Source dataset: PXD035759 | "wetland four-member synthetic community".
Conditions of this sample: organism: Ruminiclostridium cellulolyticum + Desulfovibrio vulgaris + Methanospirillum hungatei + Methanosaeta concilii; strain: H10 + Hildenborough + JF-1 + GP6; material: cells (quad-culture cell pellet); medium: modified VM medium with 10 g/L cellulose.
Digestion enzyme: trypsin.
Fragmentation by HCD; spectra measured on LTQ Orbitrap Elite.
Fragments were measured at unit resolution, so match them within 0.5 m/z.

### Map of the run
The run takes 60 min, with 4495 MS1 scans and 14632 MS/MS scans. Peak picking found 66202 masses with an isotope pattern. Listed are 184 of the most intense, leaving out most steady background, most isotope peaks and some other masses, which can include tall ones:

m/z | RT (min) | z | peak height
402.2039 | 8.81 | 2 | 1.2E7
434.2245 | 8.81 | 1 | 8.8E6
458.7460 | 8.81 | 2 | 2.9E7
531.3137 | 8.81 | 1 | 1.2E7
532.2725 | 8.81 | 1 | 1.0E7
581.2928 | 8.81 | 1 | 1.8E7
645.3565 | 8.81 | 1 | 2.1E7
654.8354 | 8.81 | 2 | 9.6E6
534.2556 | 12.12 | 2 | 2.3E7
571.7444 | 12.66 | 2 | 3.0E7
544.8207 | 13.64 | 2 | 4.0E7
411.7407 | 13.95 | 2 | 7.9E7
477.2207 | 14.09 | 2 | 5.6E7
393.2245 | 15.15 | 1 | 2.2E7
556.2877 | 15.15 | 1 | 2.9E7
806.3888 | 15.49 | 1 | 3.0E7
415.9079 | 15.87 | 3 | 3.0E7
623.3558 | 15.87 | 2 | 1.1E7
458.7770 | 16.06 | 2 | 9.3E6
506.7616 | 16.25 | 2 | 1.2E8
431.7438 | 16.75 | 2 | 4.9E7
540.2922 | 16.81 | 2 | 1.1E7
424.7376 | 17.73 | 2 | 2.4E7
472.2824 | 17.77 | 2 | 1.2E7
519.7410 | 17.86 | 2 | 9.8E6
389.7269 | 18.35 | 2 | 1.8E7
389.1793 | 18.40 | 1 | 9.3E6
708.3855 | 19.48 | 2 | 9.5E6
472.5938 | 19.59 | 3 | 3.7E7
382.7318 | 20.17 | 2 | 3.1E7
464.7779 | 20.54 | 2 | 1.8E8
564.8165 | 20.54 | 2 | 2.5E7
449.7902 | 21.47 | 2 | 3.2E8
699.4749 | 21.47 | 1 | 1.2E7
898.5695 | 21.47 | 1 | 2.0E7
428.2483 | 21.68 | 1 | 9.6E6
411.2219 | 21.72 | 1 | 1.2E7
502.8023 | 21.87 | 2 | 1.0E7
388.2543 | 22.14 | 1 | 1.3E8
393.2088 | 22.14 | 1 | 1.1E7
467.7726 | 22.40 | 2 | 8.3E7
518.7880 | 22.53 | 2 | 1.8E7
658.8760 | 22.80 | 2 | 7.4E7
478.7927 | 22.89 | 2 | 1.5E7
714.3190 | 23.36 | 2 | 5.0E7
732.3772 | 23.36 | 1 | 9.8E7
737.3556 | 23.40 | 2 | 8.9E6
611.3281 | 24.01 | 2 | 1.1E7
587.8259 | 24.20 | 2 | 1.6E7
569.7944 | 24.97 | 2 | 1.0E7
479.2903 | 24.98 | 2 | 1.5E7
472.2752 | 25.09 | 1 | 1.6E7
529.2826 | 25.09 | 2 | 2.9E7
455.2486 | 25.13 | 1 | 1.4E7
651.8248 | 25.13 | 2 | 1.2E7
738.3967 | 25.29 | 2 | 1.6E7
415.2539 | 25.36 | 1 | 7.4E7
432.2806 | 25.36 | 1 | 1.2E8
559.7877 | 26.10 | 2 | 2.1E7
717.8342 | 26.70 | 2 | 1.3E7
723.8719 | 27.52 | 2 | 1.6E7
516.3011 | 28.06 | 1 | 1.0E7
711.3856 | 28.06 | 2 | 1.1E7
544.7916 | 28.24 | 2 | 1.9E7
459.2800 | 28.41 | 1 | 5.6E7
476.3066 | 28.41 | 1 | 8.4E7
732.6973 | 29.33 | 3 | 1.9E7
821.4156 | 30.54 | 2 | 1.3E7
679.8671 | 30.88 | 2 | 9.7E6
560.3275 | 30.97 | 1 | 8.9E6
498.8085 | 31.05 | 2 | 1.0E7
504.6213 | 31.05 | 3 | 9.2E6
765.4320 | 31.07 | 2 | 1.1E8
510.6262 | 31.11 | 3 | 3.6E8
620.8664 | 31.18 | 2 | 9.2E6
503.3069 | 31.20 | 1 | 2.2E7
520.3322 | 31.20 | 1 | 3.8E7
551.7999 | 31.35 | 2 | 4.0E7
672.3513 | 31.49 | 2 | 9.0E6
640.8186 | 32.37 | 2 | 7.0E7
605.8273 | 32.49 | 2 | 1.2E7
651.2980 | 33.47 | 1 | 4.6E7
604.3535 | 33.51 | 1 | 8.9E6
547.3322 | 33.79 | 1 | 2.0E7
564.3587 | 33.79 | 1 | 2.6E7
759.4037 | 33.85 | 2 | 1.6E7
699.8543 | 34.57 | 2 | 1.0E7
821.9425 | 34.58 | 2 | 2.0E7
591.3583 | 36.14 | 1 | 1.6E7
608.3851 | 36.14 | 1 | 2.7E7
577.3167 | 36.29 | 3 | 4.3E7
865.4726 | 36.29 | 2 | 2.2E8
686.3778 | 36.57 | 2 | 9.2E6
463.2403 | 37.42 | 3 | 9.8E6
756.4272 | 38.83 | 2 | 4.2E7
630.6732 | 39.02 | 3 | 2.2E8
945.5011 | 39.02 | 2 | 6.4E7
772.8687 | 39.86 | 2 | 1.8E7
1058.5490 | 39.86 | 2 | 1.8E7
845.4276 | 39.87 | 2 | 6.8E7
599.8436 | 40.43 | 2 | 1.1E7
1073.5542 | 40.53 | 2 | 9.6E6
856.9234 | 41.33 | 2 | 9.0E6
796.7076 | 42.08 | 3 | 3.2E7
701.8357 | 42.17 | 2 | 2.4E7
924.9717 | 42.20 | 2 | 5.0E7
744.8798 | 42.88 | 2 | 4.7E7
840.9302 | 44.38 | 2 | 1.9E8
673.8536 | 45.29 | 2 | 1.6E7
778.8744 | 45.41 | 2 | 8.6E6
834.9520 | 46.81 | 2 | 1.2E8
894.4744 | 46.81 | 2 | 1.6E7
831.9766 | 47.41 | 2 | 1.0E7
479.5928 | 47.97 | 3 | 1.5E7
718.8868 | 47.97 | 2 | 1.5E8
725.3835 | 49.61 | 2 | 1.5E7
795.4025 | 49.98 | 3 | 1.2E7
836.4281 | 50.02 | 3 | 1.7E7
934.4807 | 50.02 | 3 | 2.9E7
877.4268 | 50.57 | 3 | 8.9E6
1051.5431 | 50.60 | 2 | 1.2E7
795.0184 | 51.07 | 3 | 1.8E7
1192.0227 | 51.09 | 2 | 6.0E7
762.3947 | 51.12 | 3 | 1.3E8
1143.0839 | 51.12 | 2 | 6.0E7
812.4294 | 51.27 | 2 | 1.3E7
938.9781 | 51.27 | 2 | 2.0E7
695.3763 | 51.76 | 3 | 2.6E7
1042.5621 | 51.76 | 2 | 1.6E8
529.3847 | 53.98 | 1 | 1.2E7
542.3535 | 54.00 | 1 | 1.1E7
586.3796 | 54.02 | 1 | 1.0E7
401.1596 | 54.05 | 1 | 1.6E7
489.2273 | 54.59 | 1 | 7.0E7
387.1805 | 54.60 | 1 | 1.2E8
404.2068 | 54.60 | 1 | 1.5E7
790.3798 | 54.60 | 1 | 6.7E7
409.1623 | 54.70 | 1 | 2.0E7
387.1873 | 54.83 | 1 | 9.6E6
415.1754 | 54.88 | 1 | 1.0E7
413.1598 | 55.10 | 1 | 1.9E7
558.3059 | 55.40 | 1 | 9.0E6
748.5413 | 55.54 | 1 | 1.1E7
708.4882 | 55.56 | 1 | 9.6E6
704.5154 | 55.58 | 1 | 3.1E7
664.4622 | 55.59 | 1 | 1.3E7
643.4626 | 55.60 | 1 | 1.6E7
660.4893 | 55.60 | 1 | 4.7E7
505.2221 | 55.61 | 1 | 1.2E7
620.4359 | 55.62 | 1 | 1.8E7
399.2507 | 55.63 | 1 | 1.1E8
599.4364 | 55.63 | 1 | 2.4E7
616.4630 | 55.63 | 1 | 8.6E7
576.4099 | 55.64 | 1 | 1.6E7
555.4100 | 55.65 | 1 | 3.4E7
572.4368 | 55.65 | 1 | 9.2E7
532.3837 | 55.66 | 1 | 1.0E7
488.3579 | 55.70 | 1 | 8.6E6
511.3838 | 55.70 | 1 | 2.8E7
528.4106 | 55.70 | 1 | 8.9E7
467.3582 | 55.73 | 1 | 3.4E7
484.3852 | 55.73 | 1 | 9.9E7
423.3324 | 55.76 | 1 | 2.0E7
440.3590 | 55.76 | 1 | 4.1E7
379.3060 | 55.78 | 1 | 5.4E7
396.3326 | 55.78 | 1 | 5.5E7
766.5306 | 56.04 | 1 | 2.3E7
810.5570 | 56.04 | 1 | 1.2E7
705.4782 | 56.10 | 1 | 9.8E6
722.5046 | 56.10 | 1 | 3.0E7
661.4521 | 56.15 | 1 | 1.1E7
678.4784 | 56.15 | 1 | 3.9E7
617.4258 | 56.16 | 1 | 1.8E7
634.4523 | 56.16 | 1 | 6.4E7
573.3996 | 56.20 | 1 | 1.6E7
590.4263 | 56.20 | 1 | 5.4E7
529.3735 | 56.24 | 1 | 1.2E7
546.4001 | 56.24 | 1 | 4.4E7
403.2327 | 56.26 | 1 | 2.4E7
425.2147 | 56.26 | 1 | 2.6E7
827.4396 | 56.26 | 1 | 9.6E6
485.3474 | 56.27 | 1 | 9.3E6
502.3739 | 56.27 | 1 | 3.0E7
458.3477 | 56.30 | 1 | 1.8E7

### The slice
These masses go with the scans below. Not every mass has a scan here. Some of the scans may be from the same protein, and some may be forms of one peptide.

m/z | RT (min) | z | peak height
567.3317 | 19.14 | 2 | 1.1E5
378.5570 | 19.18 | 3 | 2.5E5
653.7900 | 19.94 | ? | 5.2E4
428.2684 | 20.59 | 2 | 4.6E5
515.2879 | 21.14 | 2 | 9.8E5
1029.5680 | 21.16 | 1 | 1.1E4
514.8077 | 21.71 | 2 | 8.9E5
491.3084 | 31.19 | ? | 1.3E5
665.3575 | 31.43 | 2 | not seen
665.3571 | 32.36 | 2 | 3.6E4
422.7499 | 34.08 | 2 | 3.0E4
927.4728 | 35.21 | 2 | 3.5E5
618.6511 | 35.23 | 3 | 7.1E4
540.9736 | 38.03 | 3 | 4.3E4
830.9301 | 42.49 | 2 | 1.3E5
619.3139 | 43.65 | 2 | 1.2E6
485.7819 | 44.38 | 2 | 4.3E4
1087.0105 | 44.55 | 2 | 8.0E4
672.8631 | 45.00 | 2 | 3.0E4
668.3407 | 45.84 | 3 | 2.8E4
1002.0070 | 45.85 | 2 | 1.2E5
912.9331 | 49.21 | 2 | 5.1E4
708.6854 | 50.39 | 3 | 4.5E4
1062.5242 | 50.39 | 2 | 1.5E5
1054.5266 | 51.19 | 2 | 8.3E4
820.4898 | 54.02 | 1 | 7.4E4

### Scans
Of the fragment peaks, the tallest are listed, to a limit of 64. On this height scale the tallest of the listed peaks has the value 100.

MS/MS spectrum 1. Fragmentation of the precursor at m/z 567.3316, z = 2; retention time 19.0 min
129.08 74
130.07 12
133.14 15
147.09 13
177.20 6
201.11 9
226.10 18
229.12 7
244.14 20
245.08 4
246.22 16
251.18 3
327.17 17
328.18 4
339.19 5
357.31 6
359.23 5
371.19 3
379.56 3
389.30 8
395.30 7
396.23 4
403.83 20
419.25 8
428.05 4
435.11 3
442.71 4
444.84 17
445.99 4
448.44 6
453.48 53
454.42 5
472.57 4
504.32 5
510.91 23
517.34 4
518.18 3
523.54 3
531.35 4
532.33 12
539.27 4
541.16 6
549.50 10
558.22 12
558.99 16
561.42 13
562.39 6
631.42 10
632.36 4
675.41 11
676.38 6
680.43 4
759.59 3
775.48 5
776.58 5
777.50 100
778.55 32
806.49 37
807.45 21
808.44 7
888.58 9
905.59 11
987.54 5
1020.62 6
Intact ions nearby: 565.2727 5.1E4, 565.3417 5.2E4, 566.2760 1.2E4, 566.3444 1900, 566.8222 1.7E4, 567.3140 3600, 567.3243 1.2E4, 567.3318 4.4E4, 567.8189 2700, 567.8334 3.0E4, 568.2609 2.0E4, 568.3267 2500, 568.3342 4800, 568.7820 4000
Possible peptides:
#1 IDKPYSAIVK: 0.99
Protein: Peptidase S1 and S6 chymotrypsin/Hap (Ccel_1890, B8I395)
Fragment matches: y(1)-H2O 129.08, y(1) 147.09, a(2) 201.11, b(2) 229.12, y(2) 246.22, b(3)-H2O 339.19, b(3) 357.31, y(3) 359.23, y(7)++ 389.30, y(8)++ 453.48, y(9)++ 510.91, y(5) 517.34, prec-H2O++ 558.22, y(6) 680.43, b(7) 775.48, y(7) 777.50, y(7) M+1 778.55, b(8) or y(8)-NH3 888.58, y(8) 905.59, b(9) 987.54, y(9) 1020.62

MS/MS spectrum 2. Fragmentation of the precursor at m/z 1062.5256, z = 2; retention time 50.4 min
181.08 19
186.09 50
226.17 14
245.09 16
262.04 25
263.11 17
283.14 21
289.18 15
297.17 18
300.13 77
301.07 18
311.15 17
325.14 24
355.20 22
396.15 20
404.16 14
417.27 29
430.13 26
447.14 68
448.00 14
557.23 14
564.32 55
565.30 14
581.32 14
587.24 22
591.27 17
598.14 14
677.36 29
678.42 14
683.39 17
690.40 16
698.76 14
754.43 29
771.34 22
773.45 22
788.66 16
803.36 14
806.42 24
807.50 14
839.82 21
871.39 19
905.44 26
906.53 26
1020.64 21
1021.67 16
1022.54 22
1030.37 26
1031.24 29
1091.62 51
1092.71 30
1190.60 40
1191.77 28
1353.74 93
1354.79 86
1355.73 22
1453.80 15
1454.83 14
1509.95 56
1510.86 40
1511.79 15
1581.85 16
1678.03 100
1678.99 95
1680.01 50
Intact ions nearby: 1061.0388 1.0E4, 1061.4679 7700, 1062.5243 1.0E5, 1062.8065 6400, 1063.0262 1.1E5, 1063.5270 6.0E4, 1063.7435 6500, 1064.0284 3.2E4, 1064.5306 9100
Possible peptides:
#1 ANNM[+15.9949]PAGVYVADVELFGAAAK: 0.99
Protein: Peptidase S1 and S6 chymotrypsin/Hap (Ccel_1890, B8I395)
Fragment matches: b(2) 186.09, b(3)-NH3 283.14, y(3) 289.18, b(3) 300.13, y(5) 417.27, b(4)-NH3 430.13, b(4) 447.14, b(4) M+1 448.00, y(6) 564.32, y(6) M+1 565.30, a(6) 587.24, b(6)-NH3 598.14, y(7) 677.36, y(7) M+1 678.42, b(8)-NH3 754.43, b(8) 771.34, y(8) 806.42, y(8) M+1 807.50, y(9) 905.44, y(10) 1020.64, y(10) M+1 1021.67, y(11) 1091.62, y(11) M+1 1092.71, y(12) 1190.60, y(12) M+1 1191.77, y(13) 1353.74, y(13) M+1 1354.79, y(15) 1509.95, y(15) M+1 1510.86, y(17) 1678.03, y(17) M+1 1678.99

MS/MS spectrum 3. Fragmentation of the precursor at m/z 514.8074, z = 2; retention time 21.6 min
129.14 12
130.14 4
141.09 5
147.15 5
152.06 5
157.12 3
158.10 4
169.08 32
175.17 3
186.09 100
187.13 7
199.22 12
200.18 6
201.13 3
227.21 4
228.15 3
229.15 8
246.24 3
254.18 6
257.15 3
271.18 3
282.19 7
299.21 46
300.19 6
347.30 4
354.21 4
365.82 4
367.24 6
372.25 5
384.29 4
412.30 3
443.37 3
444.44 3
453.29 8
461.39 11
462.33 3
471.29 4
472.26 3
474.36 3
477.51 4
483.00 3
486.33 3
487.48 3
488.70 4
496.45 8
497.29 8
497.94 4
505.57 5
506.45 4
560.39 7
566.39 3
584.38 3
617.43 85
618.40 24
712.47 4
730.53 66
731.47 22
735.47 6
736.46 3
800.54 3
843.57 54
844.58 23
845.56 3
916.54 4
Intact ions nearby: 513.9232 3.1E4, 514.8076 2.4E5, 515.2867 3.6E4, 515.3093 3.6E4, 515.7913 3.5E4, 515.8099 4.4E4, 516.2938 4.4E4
Possible peptides:
#1 GQLIGVNTVK: 0.99
Protein: Peptidase S1 and S6 chymotrypsin/Hap (Ccel_1890, B8I395)
Fragment matches: y(1)-H2O 129.14, y(1) 147.15, a(2) 158.10, b(2)-NH3 169.08, b(2) 186.09, y(2)-NH3 229.15, y(2) 246.24, a(3) 271.18, b(3)-NH3 282.19, b(3) 299.21, y(3) 347.30, a(4) 384.29, b(4) 412.30, y(4)-H2O 443.37, y(4) 461.39, y(4) M+1 462.33, y(5) 560.39, y(6) 617.43, y(6) M+1 618.40, y(7)-H2O 712.47, y(7) 730.53, y(7) M+1 731.47, y(8) 843.57, y(8) M+1 844.58

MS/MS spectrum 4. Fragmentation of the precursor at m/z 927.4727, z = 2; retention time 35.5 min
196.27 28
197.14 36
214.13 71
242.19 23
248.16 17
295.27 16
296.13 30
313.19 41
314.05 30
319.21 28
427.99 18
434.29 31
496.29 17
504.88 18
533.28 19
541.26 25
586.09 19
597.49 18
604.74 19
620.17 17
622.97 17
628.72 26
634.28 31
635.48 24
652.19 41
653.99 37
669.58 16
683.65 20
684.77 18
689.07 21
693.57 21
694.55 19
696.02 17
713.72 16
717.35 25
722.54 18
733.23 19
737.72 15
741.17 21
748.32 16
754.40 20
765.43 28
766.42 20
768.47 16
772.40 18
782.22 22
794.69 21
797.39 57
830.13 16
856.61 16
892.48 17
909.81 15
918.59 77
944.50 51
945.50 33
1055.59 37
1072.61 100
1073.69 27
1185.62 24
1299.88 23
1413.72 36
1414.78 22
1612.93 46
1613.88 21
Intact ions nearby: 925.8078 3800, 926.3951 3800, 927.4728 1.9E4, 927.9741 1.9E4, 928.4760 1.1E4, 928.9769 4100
Possible peptides:
#1 QIAQNNIQFYTVDATK: 0.99
Protein: Pyruvate:ferredoxin oxidoreductase (Ccel_1164, B8I021)
Fragment matches: a(2) 214.13, b(2) 242.19, y(2) 248.16, b(3)-H2O 295.27, b(3)-NH3 296.13, b(3) 313.19, y(3) 319.21, y(4) 434.29, y(5) 533.28, y(6) 634.28, a(7) 754.40, b(7)-NH3 765.43, y(7) 797.39, b(8)-H2O 892.48, prec-H2O++ 918.59, y(8) 944.50, y(8) M+1 945.50, y(9) 1072.61, y(9) M+1 1073.69, y(10) 1185.62, y(12) 1413.72, y(12) M+1 1414.78, y(14) 1612.93, y(14) M+1 1613.88

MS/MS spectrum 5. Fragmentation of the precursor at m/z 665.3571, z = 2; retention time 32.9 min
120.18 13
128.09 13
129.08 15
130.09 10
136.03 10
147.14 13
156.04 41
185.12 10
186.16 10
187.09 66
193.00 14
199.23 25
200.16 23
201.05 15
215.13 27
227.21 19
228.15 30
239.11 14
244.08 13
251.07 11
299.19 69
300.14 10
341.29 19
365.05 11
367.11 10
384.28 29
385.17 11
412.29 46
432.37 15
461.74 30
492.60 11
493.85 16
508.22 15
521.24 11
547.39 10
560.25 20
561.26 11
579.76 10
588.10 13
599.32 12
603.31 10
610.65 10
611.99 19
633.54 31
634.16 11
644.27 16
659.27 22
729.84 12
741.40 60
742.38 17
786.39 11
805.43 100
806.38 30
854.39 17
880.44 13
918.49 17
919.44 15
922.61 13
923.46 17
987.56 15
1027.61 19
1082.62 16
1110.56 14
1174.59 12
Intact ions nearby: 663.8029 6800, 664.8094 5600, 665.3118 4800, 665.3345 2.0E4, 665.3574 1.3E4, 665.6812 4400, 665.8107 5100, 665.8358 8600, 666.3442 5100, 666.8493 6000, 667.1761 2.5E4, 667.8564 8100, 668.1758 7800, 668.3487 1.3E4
Possible peptides:
#1 LANIIPM[+15.9949]EDAVK: 0.99
Protein: Pyruvate:ferredoxin oxidoreductase (Ccel_1164, B8I021)
Fragment matches: y(1)-H2O 129.08, y(1) 147.14, b(2) 185.12, y(2)-H2O 228.15, b(3) 299.19, a(4) 384.28, b(4) 412.29, y(4) 432.37, b(5)-NH3 508.22, y(7) 805.43, y(7) M+1 806.38, b(8)-H2O 880.44, y(8) 918.49

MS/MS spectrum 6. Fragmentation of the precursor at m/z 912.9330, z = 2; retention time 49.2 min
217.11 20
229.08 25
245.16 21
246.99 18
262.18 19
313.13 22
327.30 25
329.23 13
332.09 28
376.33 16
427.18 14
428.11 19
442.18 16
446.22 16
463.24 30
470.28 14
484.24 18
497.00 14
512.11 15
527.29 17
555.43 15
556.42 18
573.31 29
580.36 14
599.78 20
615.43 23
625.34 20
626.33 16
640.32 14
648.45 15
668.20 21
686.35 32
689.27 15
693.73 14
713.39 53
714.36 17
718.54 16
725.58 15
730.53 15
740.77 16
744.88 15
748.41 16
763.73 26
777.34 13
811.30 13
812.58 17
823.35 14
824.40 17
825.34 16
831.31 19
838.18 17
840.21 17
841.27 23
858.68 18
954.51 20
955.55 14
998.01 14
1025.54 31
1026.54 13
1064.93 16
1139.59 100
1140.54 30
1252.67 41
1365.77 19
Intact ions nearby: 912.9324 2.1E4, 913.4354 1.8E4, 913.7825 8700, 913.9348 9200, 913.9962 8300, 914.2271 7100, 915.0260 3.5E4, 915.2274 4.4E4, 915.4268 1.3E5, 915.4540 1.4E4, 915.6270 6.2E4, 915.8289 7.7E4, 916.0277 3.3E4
Possible peptides:
#1 GASEDLINALQSYSNKD: 0.99
Protein: Pyruvate:ferredoxin oxidoreductase (Ccel_1164, B8I021)
Fragment matches: y(2)-NH3 245.16, y(2) 262.18, y(3) 376.33, b(5)-H2O 442.18, y(4)-NH3 446.22, y(4) 463.24, b(6) 573.31, y(5) 626.33, b(7) 686.35, y(6) 713.39, y(6) M+1 714.36, y(7)-NH3 824.40, y(7) 841.27, y(8) 954.51, y(8) M+1 955.55, y(9) 1025.54, y(9) M+1 1026.54, y(10) 1139.59, y(10) M+1 1140.54, y(11) 1252.67, y(12) 1365.77

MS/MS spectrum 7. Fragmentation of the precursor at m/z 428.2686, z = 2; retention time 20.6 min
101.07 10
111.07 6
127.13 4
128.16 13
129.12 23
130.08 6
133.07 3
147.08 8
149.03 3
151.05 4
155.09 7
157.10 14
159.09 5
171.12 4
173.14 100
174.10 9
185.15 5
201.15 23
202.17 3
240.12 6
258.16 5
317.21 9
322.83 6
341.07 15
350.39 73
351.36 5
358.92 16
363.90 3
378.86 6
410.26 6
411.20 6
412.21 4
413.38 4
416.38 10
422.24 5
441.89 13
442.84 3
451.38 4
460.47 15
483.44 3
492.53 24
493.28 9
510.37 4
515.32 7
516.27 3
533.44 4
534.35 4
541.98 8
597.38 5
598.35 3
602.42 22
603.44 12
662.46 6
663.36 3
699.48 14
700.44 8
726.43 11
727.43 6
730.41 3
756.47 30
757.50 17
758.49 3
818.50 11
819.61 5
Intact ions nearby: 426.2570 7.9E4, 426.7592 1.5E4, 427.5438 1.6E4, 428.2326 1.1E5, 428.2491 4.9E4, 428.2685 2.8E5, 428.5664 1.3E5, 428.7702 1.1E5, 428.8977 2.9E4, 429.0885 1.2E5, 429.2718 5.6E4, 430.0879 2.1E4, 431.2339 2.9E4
Possible peptides:
#1 VGPSVVGIK: 0.99
Protein: Peptidase S1 and S6 chymotrypsin/Hap (Ccel_1890, B8I395)
Fragment matches: a(2) or y(1)-H2O 129.12, y(1) 147.08, b(2) 157.10, y(5)++ 258.16, y(3) 317.21, y(7)++ 350.39, y(4) 416.38, b(5)-H2O 422.24, y(5) 515.32, y(6) 602.42, y(6) M+1 603.44, y(7) 699.48, y(7) M+1 700.44, y(8) 756.47, y(8) M+1 757.50

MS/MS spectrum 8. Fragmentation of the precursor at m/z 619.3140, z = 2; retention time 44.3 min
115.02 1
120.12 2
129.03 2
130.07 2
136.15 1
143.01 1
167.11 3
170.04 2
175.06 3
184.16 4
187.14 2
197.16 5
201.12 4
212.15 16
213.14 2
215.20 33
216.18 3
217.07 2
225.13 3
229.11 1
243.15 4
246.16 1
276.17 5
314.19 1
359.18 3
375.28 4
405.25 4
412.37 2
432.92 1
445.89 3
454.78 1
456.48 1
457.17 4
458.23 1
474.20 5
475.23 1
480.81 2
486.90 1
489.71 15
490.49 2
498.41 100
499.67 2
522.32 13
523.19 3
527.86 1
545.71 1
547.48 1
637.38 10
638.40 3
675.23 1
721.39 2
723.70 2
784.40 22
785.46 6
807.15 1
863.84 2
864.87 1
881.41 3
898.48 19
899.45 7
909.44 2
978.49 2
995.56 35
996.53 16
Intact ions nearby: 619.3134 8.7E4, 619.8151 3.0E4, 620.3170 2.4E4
Possible peptides:
#1 EIPNFDFVTR: 0.99
Protein: Pyruvate:ferredoxin oxidoreductase (Ccel_1164, B8I021)
Fragment matches: y(1) 175.06, a(2) 215.20, b(2)-H2O 225.13, b(2) 243.15, y(2) 276.17, y(3) 375.28, y(8)-H2O++ or y(8)-NH3++ 489.71, y(8)++ 498.41, y(4) 522.32, y(4) M+1 523.19, y(5) 637.38, y(5) M+1 638.40, y(6) 784.40, y(6) M+1 785.46, y(7)-NH3 881.41, y(7) 898.48, y(7) M+1 899.45, y(8) 995.56, y(8) M+1 996.53

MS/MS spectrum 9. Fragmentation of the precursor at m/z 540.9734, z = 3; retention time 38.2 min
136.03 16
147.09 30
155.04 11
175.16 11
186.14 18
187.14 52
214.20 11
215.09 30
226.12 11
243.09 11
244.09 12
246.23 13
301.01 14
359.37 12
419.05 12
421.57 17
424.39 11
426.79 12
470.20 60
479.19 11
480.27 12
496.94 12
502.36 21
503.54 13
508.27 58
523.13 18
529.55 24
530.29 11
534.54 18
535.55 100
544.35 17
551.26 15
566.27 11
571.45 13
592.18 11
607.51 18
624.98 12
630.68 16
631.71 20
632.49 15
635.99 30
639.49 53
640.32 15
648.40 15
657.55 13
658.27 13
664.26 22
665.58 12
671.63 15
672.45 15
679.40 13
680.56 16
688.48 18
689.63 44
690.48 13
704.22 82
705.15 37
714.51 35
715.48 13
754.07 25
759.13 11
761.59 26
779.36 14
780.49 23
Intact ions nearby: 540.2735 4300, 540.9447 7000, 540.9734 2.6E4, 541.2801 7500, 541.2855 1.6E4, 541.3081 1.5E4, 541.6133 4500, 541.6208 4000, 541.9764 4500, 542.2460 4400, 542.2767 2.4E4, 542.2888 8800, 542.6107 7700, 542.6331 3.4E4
Possible peptides:
#1 VNHEAIDKGINAIVK: 0.99
Protein: Pyruvate:ferredoxin oxidoreductase (Ccel_1164, B8I021)
Fragment matches: y(1) 147.09, a(2) 186.14, b(2) 214.20, y(2) 246.23, y(3) 359.37, y(13)+++ 470.20, y(9)++ 479.19, b(4) 480.27, y(14)+++ 508.27, y(5) 544.35, b(5) 551.26, y(11)++ 571.45, y(12)++ 635.99, y(6)-H2O 639.49, y(6)-H2O M+1 640.32, y(6) 657.55, b(6) 664.26, b(13)++ 688.48, y(13)++ 704.22, y(7) 714.51, y(7) M+1 715.48, y(14)++ 761.59, b(7) 779.36

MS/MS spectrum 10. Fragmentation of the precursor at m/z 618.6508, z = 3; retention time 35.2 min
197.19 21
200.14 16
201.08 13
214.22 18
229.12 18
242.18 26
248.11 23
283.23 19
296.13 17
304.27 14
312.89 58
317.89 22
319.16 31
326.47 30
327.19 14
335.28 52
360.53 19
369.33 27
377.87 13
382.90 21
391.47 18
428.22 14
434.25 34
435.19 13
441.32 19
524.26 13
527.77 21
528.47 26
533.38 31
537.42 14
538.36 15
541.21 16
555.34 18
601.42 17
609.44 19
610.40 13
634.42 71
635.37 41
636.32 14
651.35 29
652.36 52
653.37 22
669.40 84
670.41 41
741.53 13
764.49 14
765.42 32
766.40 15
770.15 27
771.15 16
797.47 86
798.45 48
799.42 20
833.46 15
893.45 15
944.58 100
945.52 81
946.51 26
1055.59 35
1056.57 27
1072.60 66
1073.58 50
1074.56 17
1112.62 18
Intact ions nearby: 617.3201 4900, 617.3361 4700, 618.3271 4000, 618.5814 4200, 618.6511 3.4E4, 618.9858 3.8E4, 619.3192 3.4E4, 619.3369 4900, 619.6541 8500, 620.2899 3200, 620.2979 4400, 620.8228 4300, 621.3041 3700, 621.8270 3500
Same neutral mass as scan 4, in a different charge state and at about the same time. Shared peaks include scan 4's y(2), y(3), y(4), y(5), y(6), y(7), y(8) and y(9).
Possible peptides:
#1 QIAQNNIQFYTVDATK: 0.99
Protein: Pyruvate:ferredoxin oxidoreductase (Ccel_1164, B8I021)
Fragment matches: a(2) 214.22, b(2) 242.18, y(2) 248.11, y(6)++ 317.89, y(3) 319.16, y(4) 434.25, y(4) M+1 435.19, b(4) 441.32, y(5) 533.38, b(5)-NH3 538.36, b(5) 555.34, y(6) 634.42, b(6)-H2O 651.35, b(11)-H2O++ or b(6)-NH3 652.36, b(6) 669.40, b(6) M+1 670.41, b(7)-H2O 764.49, b(7)-NH3 765.42, b(7)-NH3 M+1 766.40, y(7) 797.47, y(7) M+1 798.45, y(8) 944.58, y(9) 1072.60, y(9) M+1 1073.58

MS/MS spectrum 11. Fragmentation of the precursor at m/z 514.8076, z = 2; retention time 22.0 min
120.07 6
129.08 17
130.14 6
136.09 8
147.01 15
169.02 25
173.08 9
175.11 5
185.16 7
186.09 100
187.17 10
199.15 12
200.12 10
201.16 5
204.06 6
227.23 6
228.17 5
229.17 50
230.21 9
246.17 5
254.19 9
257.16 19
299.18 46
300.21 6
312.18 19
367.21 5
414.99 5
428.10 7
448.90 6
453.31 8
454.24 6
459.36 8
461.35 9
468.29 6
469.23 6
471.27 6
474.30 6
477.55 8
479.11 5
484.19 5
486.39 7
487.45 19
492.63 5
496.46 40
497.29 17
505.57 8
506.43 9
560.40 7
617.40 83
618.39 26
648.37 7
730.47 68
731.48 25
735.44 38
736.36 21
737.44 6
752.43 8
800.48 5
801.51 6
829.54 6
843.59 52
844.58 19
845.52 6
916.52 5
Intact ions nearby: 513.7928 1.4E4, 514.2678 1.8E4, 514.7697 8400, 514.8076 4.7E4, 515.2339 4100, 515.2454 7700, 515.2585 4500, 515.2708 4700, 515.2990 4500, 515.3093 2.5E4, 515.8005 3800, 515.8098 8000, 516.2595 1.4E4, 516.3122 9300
Same precursor as scan 3 and at about the same time. Shared peaks include scan 3's b(3), y(1), y(2), y(4), y(5), y(6), y(7) and y(8).
Possible peptides:
#1 GQLIGVNTVK: 0.99
Protein: Peptidase S1 and S6 chymotrypsin/Hap (Ccel_1890, B8I395)
Fragment matches: y(1)-H2O 129.08, y(1) 147.01, b(2)-NH3 169.02, b(2) 186.09, y(2)-NH3 229.17, y(2) 246.17, b(3) 299.18, y(4) 461.35, y(9)++ 486.39, y(5) 560.40, y(6) 617.40, y(6) M+1 618.39, y(7) 730.47, y(7) M+1 731.48, y(8) 843.59, y(8) M+1 844.58

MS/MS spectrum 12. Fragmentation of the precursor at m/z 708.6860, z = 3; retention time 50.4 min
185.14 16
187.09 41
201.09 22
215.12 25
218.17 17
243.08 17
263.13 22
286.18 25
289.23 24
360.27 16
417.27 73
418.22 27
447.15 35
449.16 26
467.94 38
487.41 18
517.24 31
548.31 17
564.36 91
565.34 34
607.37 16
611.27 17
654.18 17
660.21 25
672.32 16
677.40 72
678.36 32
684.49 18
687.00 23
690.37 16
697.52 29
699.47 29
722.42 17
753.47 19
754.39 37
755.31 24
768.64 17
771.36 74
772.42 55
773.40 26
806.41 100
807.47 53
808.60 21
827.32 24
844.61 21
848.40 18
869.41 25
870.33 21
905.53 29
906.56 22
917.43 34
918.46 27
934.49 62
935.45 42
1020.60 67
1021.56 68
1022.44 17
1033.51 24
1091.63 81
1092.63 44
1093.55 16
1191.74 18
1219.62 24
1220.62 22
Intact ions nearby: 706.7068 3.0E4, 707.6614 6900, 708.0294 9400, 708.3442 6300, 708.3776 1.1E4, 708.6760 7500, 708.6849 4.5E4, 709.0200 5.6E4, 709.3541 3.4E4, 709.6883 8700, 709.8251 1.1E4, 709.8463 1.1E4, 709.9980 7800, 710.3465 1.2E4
Same neutral mass as scan 2, in a different charge state and at about the same time. Shared peaks include that scan's y(3), y(5), y(6), y(7), y(8), y(9), y(10) and y(11).
Possible peptides:
#1 ANNM[+15.9949]PAGVYVADVELFGAAAK: 0.99
Protein: Peptidase S1 and S6 chymotrypsin/Hap (Ccel_1890, B8I395)
Fragment matches: y(2)-NH3 201.09, y(2) 218.17, y(3) 289.23, y(4) 360.27, y(5) 417.27, y(5) M+1 418.22, b(4) 447.15, b(10)++ 517.24, y(6) 564.36, y(6) M+1 565.34, b(7) 672.32, y(7) 677.40, y(7) M+1 678.36, b(8) 771.36, y(8) 806.41, y(8) M+1 807.47, y(9) 905.53, b(9)-NH3 917.43, b(9) 934.49, b(9) M+1 935.45, y(10) 1020.60, b(10) 1033.51, y(11) 1091.63, y(11) M+1 1092.63, b(12) 1219.62, b(12) M+1 1220.62

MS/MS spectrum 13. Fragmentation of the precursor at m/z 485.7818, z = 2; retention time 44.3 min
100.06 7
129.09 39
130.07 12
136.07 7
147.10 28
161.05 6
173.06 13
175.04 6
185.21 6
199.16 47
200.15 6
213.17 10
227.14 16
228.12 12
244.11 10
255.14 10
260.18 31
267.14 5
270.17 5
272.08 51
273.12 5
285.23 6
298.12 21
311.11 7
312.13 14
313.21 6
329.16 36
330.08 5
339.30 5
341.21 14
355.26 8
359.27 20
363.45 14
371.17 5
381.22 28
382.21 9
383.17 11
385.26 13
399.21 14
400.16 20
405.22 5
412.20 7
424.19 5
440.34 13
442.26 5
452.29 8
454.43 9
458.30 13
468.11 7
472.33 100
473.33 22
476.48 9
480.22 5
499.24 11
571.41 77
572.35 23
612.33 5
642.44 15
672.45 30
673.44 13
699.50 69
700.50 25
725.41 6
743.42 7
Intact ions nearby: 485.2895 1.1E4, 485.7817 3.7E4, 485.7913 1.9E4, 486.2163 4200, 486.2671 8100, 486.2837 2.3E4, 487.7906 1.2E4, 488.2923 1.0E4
Possible peptides:
#1 GGALTVIPDK: 0.80
#2 GGLATVIPDK: 0.10
Protein: Nucleic acid binding, OB-fold, tRNA/helicase-type (Mhun_2941, Q2FU43, Methanospirillum hungatei), if the peptide is right
Fragment matches, assuming the first: y(1)-H2O 129.09, y(1) 147.10, y(3)-H2O 341.21, y(3) 359.27, b(5) 400.16, y(4) 472.33, y(4) M+1 473.33, b(6) 499.24, y(5) 571.41, y(5) M+1 572.35, b(7) 612.33, y(6) 672.45, y(6) M+1 673.44

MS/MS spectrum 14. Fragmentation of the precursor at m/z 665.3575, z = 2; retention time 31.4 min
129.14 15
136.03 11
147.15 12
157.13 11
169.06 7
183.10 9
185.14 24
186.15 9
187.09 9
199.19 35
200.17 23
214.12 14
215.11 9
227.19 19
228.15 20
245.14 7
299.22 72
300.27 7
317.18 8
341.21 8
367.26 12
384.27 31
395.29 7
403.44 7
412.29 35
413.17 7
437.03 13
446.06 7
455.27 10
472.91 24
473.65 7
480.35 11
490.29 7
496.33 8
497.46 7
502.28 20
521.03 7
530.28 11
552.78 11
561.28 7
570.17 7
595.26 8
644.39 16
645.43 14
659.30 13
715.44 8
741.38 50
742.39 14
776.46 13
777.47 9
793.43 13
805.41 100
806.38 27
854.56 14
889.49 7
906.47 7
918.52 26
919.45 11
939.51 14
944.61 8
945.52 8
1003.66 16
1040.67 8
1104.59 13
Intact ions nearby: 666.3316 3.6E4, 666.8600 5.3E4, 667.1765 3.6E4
Same precursor as scan 5. Shared peaks include scan 5's b(2), b(3), b(4), y(1), y(7) and y(8).
Possible peptides:
#1 LANIIPM[+15.9949]EDAVK: 0.99
Protein: Pyruvate:ferredoxin oxidoreductase (Ccel_1164, B8I021)
Fragment matches: y(1)-H2O 129.14, y(1) 147.15, a(2) 157.13, b(2) 185.14, y(2)-H2O 228.15, b(3) 299.22, y(3) 317.18, a(4) 384.27, b(4)-NH3 395.29, y(7)++ 403.44, b(4) 412.29, b(4) M+1 413.17, y(5) 561.28, y(7) 805.41, y(7) M+1 806.38, y(8) 918.52, y(8) M+1 919.45

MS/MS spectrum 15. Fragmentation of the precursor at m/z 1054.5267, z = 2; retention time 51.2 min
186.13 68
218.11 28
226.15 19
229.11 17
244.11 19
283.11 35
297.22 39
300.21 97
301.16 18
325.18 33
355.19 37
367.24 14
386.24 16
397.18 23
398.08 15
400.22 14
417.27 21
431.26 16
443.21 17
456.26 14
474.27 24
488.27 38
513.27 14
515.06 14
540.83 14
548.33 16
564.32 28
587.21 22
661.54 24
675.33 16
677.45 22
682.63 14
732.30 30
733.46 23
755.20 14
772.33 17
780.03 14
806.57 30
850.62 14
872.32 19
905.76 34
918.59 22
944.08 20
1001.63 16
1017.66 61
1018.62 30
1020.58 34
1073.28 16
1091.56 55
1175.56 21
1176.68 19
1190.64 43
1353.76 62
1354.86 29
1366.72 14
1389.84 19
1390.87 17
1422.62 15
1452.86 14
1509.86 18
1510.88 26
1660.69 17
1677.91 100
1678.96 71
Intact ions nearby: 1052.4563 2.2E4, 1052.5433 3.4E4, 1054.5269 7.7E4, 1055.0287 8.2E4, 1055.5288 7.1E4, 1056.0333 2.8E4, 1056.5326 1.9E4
Against scan 12, the neutral mass is about 16.00 Da lighter. Recurring here: that scan's y(2), y(5), y(6), y(7), y(8), y(10) and y(11). Moved by the same mass: scan 12's b(4) to 431.26, b(9) to 918.59, b(10) to 1017.66.
Possible peptides:
#1 ANNMPAGVYVADVELFGAAAK: 0.99
Protein: Peptidase S1 and S6 chymotrypsin/Hap (Ccel_1890, B8I395)
Fragment matches: b(2) 186.13, y(2) 218.11, b(3)-NH3 283.11, b(3) 300.21, y(5)-NH3 400.22, y(5) 417.27, b(4) 431.26, y(6) 564.32, y(7) 677.45, y(8) 806.57, b(9) 918.59, b(10) 1017.66, b(10) M+1 1018.62, y(10) 1020.58, y(11) 1091.56, a(12) 1175.56, y(12) 1190.64, y(13) 1353.76, y(13) M+1 1354.86, y(14) 1452.86, y(15) 1509.86, y(17) 1677.91, y(17) M+1 1678.96

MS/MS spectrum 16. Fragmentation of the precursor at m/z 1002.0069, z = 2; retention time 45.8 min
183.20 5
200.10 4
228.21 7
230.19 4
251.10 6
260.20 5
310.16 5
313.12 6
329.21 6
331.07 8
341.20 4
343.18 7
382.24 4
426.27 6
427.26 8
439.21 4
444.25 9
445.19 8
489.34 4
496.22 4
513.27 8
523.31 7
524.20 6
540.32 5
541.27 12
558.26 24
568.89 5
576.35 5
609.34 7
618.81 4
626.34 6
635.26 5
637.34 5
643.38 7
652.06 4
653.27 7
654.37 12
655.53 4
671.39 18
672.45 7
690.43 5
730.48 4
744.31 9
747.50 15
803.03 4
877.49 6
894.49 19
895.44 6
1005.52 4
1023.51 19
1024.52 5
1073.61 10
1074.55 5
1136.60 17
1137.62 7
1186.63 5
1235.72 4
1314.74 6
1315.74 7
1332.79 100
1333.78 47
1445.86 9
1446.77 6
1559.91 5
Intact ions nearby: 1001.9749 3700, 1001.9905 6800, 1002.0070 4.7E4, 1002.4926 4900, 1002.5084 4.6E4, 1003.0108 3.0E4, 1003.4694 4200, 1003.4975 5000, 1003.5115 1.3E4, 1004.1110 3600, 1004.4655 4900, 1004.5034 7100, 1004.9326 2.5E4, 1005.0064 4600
Possible peptides:
#1 INDTNLPVIEFGNSNDIK: 0.99
Protein: Peptidase S1 and S6 chymotrypsin/Hap (Ccel_1890, B8I395)
Fragment matches: a(2) 200.10, b(2) 228.21, y(2) 260.20, b(3) 343.18, b(4)-H2O 426.27, b(4)-NH3 427.26, b(4) 444.25, y(4) 489.34, b(5)-H2O 540.32, b(5)-NH3 541.27, b(5) 558.26, y(10)++ 568.89, y(5) 576.35, a(6) 643.38, b(6)-NH3 654.37, b(6)-NH3 M+1 655.53, b(6) 671.39, y(6) 690.43, y(7)-NH3 730.48, y(7) 747.50, y(8)-NH3 877.49, y(8) 894.49, y(8) M+1 895.44, y(9)-H2O 1005.52, y(9) 1023.51, y(9) M+1 1024.52, y(10) 1136.60, y(10) M+1 1137.62, y(11) 1235.72, y(12)-H2O 1314.74, y(12)-NH3 1315.74, y(12) 1332.79, y(12) M+1 1333.78, y(13) 1445.86, y(13) M+1 1446.77, y(14) 1559.91

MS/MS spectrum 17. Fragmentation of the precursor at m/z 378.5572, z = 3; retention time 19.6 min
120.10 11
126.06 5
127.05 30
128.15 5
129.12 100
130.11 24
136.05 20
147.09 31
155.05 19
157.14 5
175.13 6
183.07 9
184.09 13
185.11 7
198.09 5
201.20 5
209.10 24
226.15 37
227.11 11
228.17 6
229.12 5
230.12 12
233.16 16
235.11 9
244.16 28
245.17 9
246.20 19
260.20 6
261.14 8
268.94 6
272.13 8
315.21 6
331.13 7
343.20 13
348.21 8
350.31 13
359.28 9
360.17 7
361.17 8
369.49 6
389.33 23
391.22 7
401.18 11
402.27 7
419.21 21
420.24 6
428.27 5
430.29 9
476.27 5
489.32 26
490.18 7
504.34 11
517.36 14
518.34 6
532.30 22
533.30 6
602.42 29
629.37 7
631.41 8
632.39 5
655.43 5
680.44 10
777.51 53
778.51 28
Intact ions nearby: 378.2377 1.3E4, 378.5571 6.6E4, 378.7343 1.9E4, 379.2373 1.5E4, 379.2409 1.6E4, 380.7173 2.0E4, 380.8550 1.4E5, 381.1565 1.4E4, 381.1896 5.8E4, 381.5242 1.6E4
Same neutral mass as scan 1, in a different charge state. The peaks in common include that scan's y(1), y(2), y(3), y(5), y(6), y(7) and y(7)++.
Possible peptides:
#1 IDKPYSAIVK: 0.99
Protein: Peptidase S1 and S6 chymotrypsin/Hap (Ccel_1890, B8I395)
Fragment matches: y(1)-H2O 129.12, imm Y 136.05, y(1) 147.09, a(2) 201.20, y(2) 246.20, y(3) 359.28, y(7)++ 389.33, y(4) 430.29, y(5) 517.36, y(5) M+1 518.34, y(6) 680.44, y(7) 777.51, y(7) M+1 778.51

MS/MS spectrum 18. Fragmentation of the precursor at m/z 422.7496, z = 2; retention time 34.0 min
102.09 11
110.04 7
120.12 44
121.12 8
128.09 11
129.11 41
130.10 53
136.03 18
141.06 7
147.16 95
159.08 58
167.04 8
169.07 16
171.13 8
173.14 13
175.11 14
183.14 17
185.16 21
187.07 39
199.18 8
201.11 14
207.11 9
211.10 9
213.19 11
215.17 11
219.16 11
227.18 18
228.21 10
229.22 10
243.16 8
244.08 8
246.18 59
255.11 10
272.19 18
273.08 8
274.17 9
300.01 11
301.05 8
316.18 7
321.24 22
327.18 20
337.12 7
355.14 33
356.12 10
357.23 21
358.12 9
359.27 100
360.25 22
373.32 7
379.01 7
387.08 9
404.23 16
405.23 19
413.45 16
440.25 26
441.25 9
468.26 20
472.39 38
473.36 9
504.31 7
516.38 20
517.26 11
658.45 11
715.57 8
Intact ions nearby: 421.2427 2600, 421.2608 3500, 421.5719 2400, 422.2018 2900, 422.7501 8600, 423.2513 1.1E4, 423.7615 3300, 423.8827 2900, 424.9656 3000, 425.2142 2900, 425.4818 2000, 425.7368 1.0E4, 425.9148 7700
Possible peptides:
#1 EGWILVK: 0.98
Protein: Butirosin biosynthesis protein H N-terminal domain-containing protein (Ccel_2391, B8I5I8)
Fragment matches: a(1) 102.09, y(1)-H2O 129.11, y(1)-NH3 130.10, y(1) 147.16, b(2)-H2O 169.07, b(2) 187.07, y(2) 246.18, b(3)-H2O 355.14, b(3)-H2O M+1 356.12, y(3) 359.27, y(3) M+1 360.25, b(3) 373.32, b(4)-H2O 468.26, y(4) 472.39, y(4) M+1 473.36, y(5) 658.45, y(6) 715.57

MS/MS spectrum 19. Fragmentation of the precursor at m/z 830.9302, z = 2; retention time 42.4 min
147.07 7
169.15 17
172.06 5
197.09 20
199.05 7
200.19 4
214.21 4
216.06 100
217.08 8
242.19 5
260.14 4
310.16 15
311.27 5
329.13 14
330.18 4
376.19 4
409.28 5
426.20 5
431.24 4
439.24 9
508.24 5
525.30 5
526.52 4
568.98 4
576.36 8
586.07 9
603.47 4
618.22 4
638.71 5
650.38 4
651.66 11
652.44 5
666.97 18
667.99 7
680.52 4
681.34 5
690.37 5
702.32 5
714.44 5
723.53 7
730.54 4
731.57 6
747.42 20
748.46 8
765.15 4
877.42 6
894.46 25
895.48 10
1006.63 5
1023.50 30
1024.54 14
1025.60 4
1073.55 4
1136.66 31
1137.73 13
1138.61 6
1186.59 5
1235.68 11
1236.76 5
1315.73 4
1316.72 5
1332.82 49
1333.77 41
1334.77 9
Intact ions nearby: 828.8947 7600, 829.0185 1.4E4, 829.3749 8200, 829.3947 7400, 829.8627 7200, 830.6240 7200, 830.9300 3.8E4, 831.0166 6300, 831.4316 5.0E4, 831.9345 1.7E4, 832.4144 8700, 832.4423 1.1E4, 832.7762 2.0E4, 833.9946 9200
Compared with scan 16, this peptide measures about 342.15 Da lighter. The peaks in common include scan 16's y(6), y(7), y(8), y(9), y(10), y(10)++, y(11) and y(12). Shifted by that mass: scan 16's b(5) to 216.06 (b(2) here), b(6) to 329.13 (b(3) here), y(4) to 147.07 (y(1) here).
Possible peptides:
#1 TNLPVIEFGNSNDIK: 0.99
Protein: Peptidase S1 and S6 chymotrypsin/Hap (Ccel_1890, B8I395)
Fragment matches: y(1) 147.07, b(2)-NH3 199.05, b(2) 216.06, y(2)-H2O 242.19, y(2) 260.14, b(3) 329.13, b(4)-NH3 409.28, b(4) 426.20, b(5)-NH3 508.24, b(5) 525.30, y(10)++ 568.98, y(5) 576.36, y(12)++ 666.97, y(6) 690.37, y(13)++ 723.53, y(7) 747.42, y(7) M+1 748.46, y(8)-NH3 877.42, y(8) 894.46, y(8) M+1 895.48, y(9) 1023.50, y(9) M+1 1024.54, y(10) 1136.66, y(10) M+1 1137.73, y(11) 1235.68, y(11) M+1 1236.76, y(12)-NH3 1315.73, y(12) 1332.82, y(12) M+1 1333.77

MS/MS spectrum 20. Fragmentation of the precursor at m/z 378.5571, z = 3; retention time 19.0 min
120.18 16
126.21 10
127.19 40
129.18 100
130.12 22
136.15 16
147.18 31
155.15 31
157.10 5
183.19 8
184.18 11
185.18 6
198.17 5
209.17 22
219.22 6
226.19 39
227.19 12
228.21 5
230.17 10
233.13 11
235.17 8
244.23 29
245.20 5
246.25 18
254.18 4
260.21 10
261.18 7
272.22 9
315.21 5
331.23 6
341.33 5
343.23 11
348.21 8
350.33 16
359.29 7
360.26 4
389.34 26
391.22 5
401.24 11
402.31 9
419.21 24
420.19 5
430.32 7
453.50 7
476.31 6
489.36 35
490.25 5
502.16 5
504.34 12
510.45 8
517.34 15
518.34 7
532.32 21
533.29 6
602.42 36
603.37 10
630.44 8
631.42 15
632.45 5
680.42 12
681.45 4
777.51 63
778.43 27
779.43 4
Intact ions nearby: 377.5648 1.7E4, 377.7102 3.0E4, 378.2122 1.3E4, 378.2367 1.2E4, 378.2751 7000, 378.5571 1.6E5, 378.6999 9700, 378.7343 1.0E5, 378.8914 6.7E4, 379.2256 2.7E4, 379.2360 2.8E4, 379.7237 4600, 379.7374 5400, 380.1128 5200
The same precursor as scan 17. Shared peaks include that scan's y(1), y(2), y(3), y(4), y(5), y(6), y(7) and y(7)++.
Possible peptides:
#1 IDKPYSAIVK: 0.99
Protein: Peptidase S1 and S6 chymotrypsin/Hap (Ccel_1890, B8I395)
Fragment matches: y(1)-H2O 129.18, imm Y 136.15, y(1) 147.18, y(2) 246.25, y(3) 359.29, y(7)++ 389.34, y(4) 430.32, y(8)++ 453.50, y(5) 517.34, y(5) M+1 518.34, y(6) 680.42, y(6) M+1 681.45, y(7) 777.51, y(7) M+1 778.43

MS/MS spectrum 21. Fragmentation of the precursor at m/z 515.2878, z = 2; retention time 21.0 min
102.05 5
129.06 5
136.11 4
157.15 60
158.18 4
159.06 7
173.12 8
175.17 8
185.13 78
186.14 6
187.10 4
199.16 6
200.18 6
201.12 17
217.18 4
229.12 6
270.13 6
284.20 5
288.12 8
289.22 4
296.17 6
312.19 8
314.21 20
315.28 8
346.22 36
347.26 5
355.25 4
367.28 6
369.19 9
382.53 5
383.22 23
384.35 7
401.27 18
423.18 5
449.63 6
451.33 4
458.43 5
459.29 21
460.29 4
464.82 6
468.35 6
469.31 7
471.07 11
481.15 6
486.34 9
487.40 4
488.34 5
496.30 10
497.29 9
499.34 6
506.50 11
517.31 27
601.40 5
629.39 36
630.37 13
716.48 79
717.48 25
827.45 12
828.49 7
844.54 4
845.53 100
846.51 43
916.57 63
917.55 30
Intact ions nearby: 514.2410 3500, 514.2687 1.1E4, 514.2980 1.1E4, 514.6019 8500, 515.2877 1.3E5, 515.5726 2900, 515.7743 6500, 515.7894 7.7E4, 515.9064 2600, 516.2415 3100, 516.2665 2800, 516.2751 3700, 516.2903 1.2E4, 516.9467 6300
Possible peptides:
#1 IAESIGLGNR: 0.99
Protein: Pyruvate:ferredoxin oxidoreductase (Ccel_1164, B8I021)
Fragment matches: a(2) or y(1)-H2O 157.15, y(1) 175.17, b(2) 185.13, y(2) 289.22, b(3)-H2O 296.17, b(3) 314.21, y(3) 346.22, b(4)-H2O 383.22, b(4)-H2O M+1 384.35, b(4) 401.27, y(4) 459.29, y(4) M+1 460.29, a(5) 486.34, b(5)-H2O 496.30, y(5)-NH3 499.34, prec-H2O++ 506.50, y(6) 629.39, y(6) M+1 630.37, y(7) 716.48, y(7) M+1 717.48, y(8)-H2O or a(9) 827.45, y(8) 845.53, y(8) M+1 846.51, y(9) 916.57, y(9) M+1 917.55

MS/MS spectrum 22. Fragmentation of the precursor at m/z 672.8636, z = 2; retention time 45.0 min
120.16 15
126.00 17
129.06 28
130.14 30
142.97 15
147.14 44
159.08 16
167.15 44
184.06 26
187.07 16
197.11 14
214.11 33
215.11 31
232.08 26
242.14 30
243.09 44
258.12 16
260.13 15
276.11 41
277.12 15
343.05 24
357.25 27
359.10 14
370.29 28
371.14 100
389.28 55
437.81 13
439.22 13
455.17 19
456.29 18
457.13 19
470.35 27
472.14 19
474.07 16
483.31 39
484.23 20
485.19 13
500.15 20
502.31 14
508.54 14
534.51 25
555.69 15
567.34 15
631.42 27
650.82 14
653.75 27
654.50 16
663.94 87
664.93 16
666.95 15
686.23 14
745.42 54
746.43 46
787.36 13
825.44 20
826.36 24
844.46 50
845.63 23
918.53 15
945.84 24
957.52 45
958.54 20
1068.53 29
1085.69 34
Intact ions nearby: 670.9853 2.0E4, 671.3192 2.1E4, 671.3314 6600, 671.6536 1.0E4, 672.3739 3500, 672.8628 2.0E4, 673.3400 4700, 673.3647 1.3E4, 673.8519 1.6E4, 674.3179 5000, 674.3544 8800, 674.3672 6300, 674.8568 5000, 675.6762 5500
Possible peptides:
#1 QMQLVNELLEK: 0.99
Protein: Pyruvate:ferredoxin oxidoreductase (Ccel_1164, B8I021)
Fragment matches: y(1)-H2O 129.06, y(1)-NH3 130.14, y(1) 147.14, a(2) 232.08, b(2)-H2O 242.14, b(2)-NH3 243.09, y(2)-H2O 258.12, b(2) 260.13, y(2) 276.11, b(3)-NH3 371.14, y(3) 389.28, b(4)-H2O 483.31, y(4) 502.31, y(5) 631.42, prec-H2O++ 663.94, y(6) 745.42, b(7)-H2O 825.44, b(7)-NH3 826.36, y(7) 844.46, y(7) M+1 845.63, y(8) 957.52, y(8) M+1 958.54, y(9) 1085.69

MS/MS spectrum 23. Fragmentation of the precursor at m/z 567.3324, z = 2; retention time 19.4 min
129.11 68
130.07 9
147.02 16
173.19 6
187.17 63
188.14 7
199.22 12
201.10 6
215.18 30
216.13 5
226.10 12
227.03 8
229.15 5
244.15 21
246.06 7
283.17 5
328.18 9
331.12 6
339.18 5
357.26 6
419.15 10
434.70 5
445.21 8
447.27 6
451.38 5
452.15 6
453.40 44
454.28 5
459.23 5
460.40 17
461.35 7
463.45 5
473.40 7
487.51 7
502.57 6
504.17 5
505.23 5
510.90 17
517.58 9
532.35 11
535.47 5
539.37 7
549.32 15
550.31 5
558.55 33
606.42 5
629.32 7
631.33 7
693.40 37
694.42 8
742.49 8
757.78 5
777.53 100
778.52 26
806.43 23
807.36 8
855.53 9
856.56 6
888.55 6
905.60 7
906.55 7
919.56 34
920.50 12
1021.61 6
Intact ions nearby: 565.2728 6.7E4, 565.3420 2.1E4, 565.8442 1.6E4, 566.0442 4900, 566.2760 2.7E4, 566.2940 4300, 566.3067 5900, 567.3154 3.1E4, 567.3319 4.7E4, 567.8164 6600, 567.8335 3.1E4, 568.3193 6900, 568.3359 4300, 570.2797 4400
The same neutral mass as scan 17, in a different charge state and at about the same time. Shared peaks include scan 17's y(1), y(2), y(5) and y(7).
Possible peptides:
#1 IDKPYSAIVK: 0.99
Protein: Peptidase S1 and S6 chymotrypsin/Hap (Ccel_1890, B8I395)
Fragment matches: y(1)-H2O 129.11, y(1) 147.02, a(2) 201.10, y(2) 246.06, b(3)-H2O 339.18, b(3) 357.26, y(8)++ 453.40, y(9)++ 510.90, y(5) 517.58, prec-H2O++ 558.55, y(7) 777.53, y(7) M+1 778.52, y(8) 905.60

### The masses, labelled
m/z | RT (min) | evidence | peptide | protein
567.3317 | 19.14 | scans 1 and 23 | IDKPYSAIVK | Peptidase S1 and S6 chymotrypsin/Hap (B8I395)
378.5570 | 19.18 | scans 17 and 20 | IDKPYSAIVK | Peptidase S1 and S6 chymotrypsin/Hap (B8I395)
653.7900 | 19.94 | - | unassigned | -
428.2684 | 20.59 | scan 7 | VGPSVVGIK | Peptidase S1 and S6 chymotrypsin/Hap (B8I395)
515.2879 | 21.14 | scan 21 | IAESIGLGNR | Pyruvate:ferredoxin oxidoreductase (B8I021)
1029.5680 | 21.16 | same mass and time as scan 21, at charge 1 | IAESIGLGNR | Pyruvate:ferredoxin oxidoreductase (B8I021)
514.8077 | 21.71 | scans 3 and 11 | GQLIGVNTVK | Peptidase S1 and S6 chymotrypsin/Hap (B8I395)
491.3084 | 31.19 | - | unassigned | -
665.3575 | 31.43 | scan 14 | LANIIPM[+15.9949]EDAVK | Pyruvate:ferredoxin oxidoreductase (B8I021)
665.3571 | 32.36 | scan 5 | LANIIPM[+15.9949]EDAVK | Pyruvate:ferredoxin oxidoreductase (B8I021)
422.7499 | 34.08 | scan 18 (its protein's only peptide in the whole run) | EGWILVK | Butirosin biosynthesis protein H N-terminal domain-containing protein (B8I5I8) (rests on one peptide)
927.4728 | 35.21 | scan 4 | QIAQNNIQFYTVDATK | Pyruvate:ferredoxin oxidoreductase (B8I021)
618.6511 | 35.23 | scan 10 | QIAQNNIQFYTVDATK | Pyruvate:ferredoxin oxidoreductase (B8I021)
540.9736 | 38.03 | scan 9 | VNHEAIDKGINAIVK | Pyruvate:ferredoxin oxidoreductase (B8I021)
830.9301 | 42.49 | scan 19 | TNLPVIEFGNSNDIK | Peptidase S1 and S6 chymotrypsin/Hap (B8I395)
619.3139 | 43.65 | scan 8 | EIPNFDFVTR | Pyruvate:ferredoxin oxidoreductase (B8I021)
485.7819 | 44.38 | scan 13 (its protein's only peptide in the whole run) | GGALTVIPDK (uncertain) | Nucleic acid binding, OB-fold, tRNA/helicase-type (Q2FU43), if the peptide is right (rests on one peptide)
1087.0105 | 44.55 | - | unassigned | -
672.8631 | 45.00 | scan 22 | QMQLVNELLEK | Pyruvate:ferredoxin oxidoreductase (B8I021)
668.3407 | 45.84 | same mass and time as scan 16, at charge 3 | INDTNLPVIEFGNSNDIK | Peptidase S1 and S6 chymotrypsin/Hap (B8I395)
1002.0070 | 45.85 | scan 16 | INDTNLPVIEFGNSNDIK | Peptidase S1 and S6 chymotrypsin/Hap (B8I395)
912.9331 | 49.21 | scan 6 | GASEDLINALQSYSNKD | Pyruvate:ferredoxin oxidoreductase (B8I021)
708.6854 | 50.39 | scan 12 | ANNM[+15.9949]PAGVYVADVELFGAAAK | Peptidase S1 and S6 chymotrypsin/Hap (B8I395)
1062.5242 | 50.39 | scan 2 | ANNM[+15.9949]PAGVYVADVELFGAAAK | Peptidase S1 and S6 chymotrypsin/Hap (B8I395)
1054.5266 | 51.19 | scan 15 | ANNMPAGVYVADVELFGAAAK | Peptidase S1 and S6 chymotrypsin/Hap (B8I395)
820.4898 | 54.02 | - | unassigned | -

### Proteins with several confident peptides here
- Scans 1, 2, 3, 7, 11, 12, 15, 16, 17, 19, 20 and 23: 6 peptides of Peptidase S1 and S6 chymotrypsin/Hap (Ccel_1890, B8I395). These scans cover residues 212-220, 282-291, 304-321, 384-393 and 444-464 of its 521 residues.
- Scans 4, 5, 6, 8, 9, 10, 14, 21 and 22: 7 peptides of Pyruvate:ferredoxin oxidoreductase (Ccel_1164, B8I021). These scans cover residues 531-556, 568-579, 599-613, 774-783, 926-942 and 945-955 of its 1176 residues.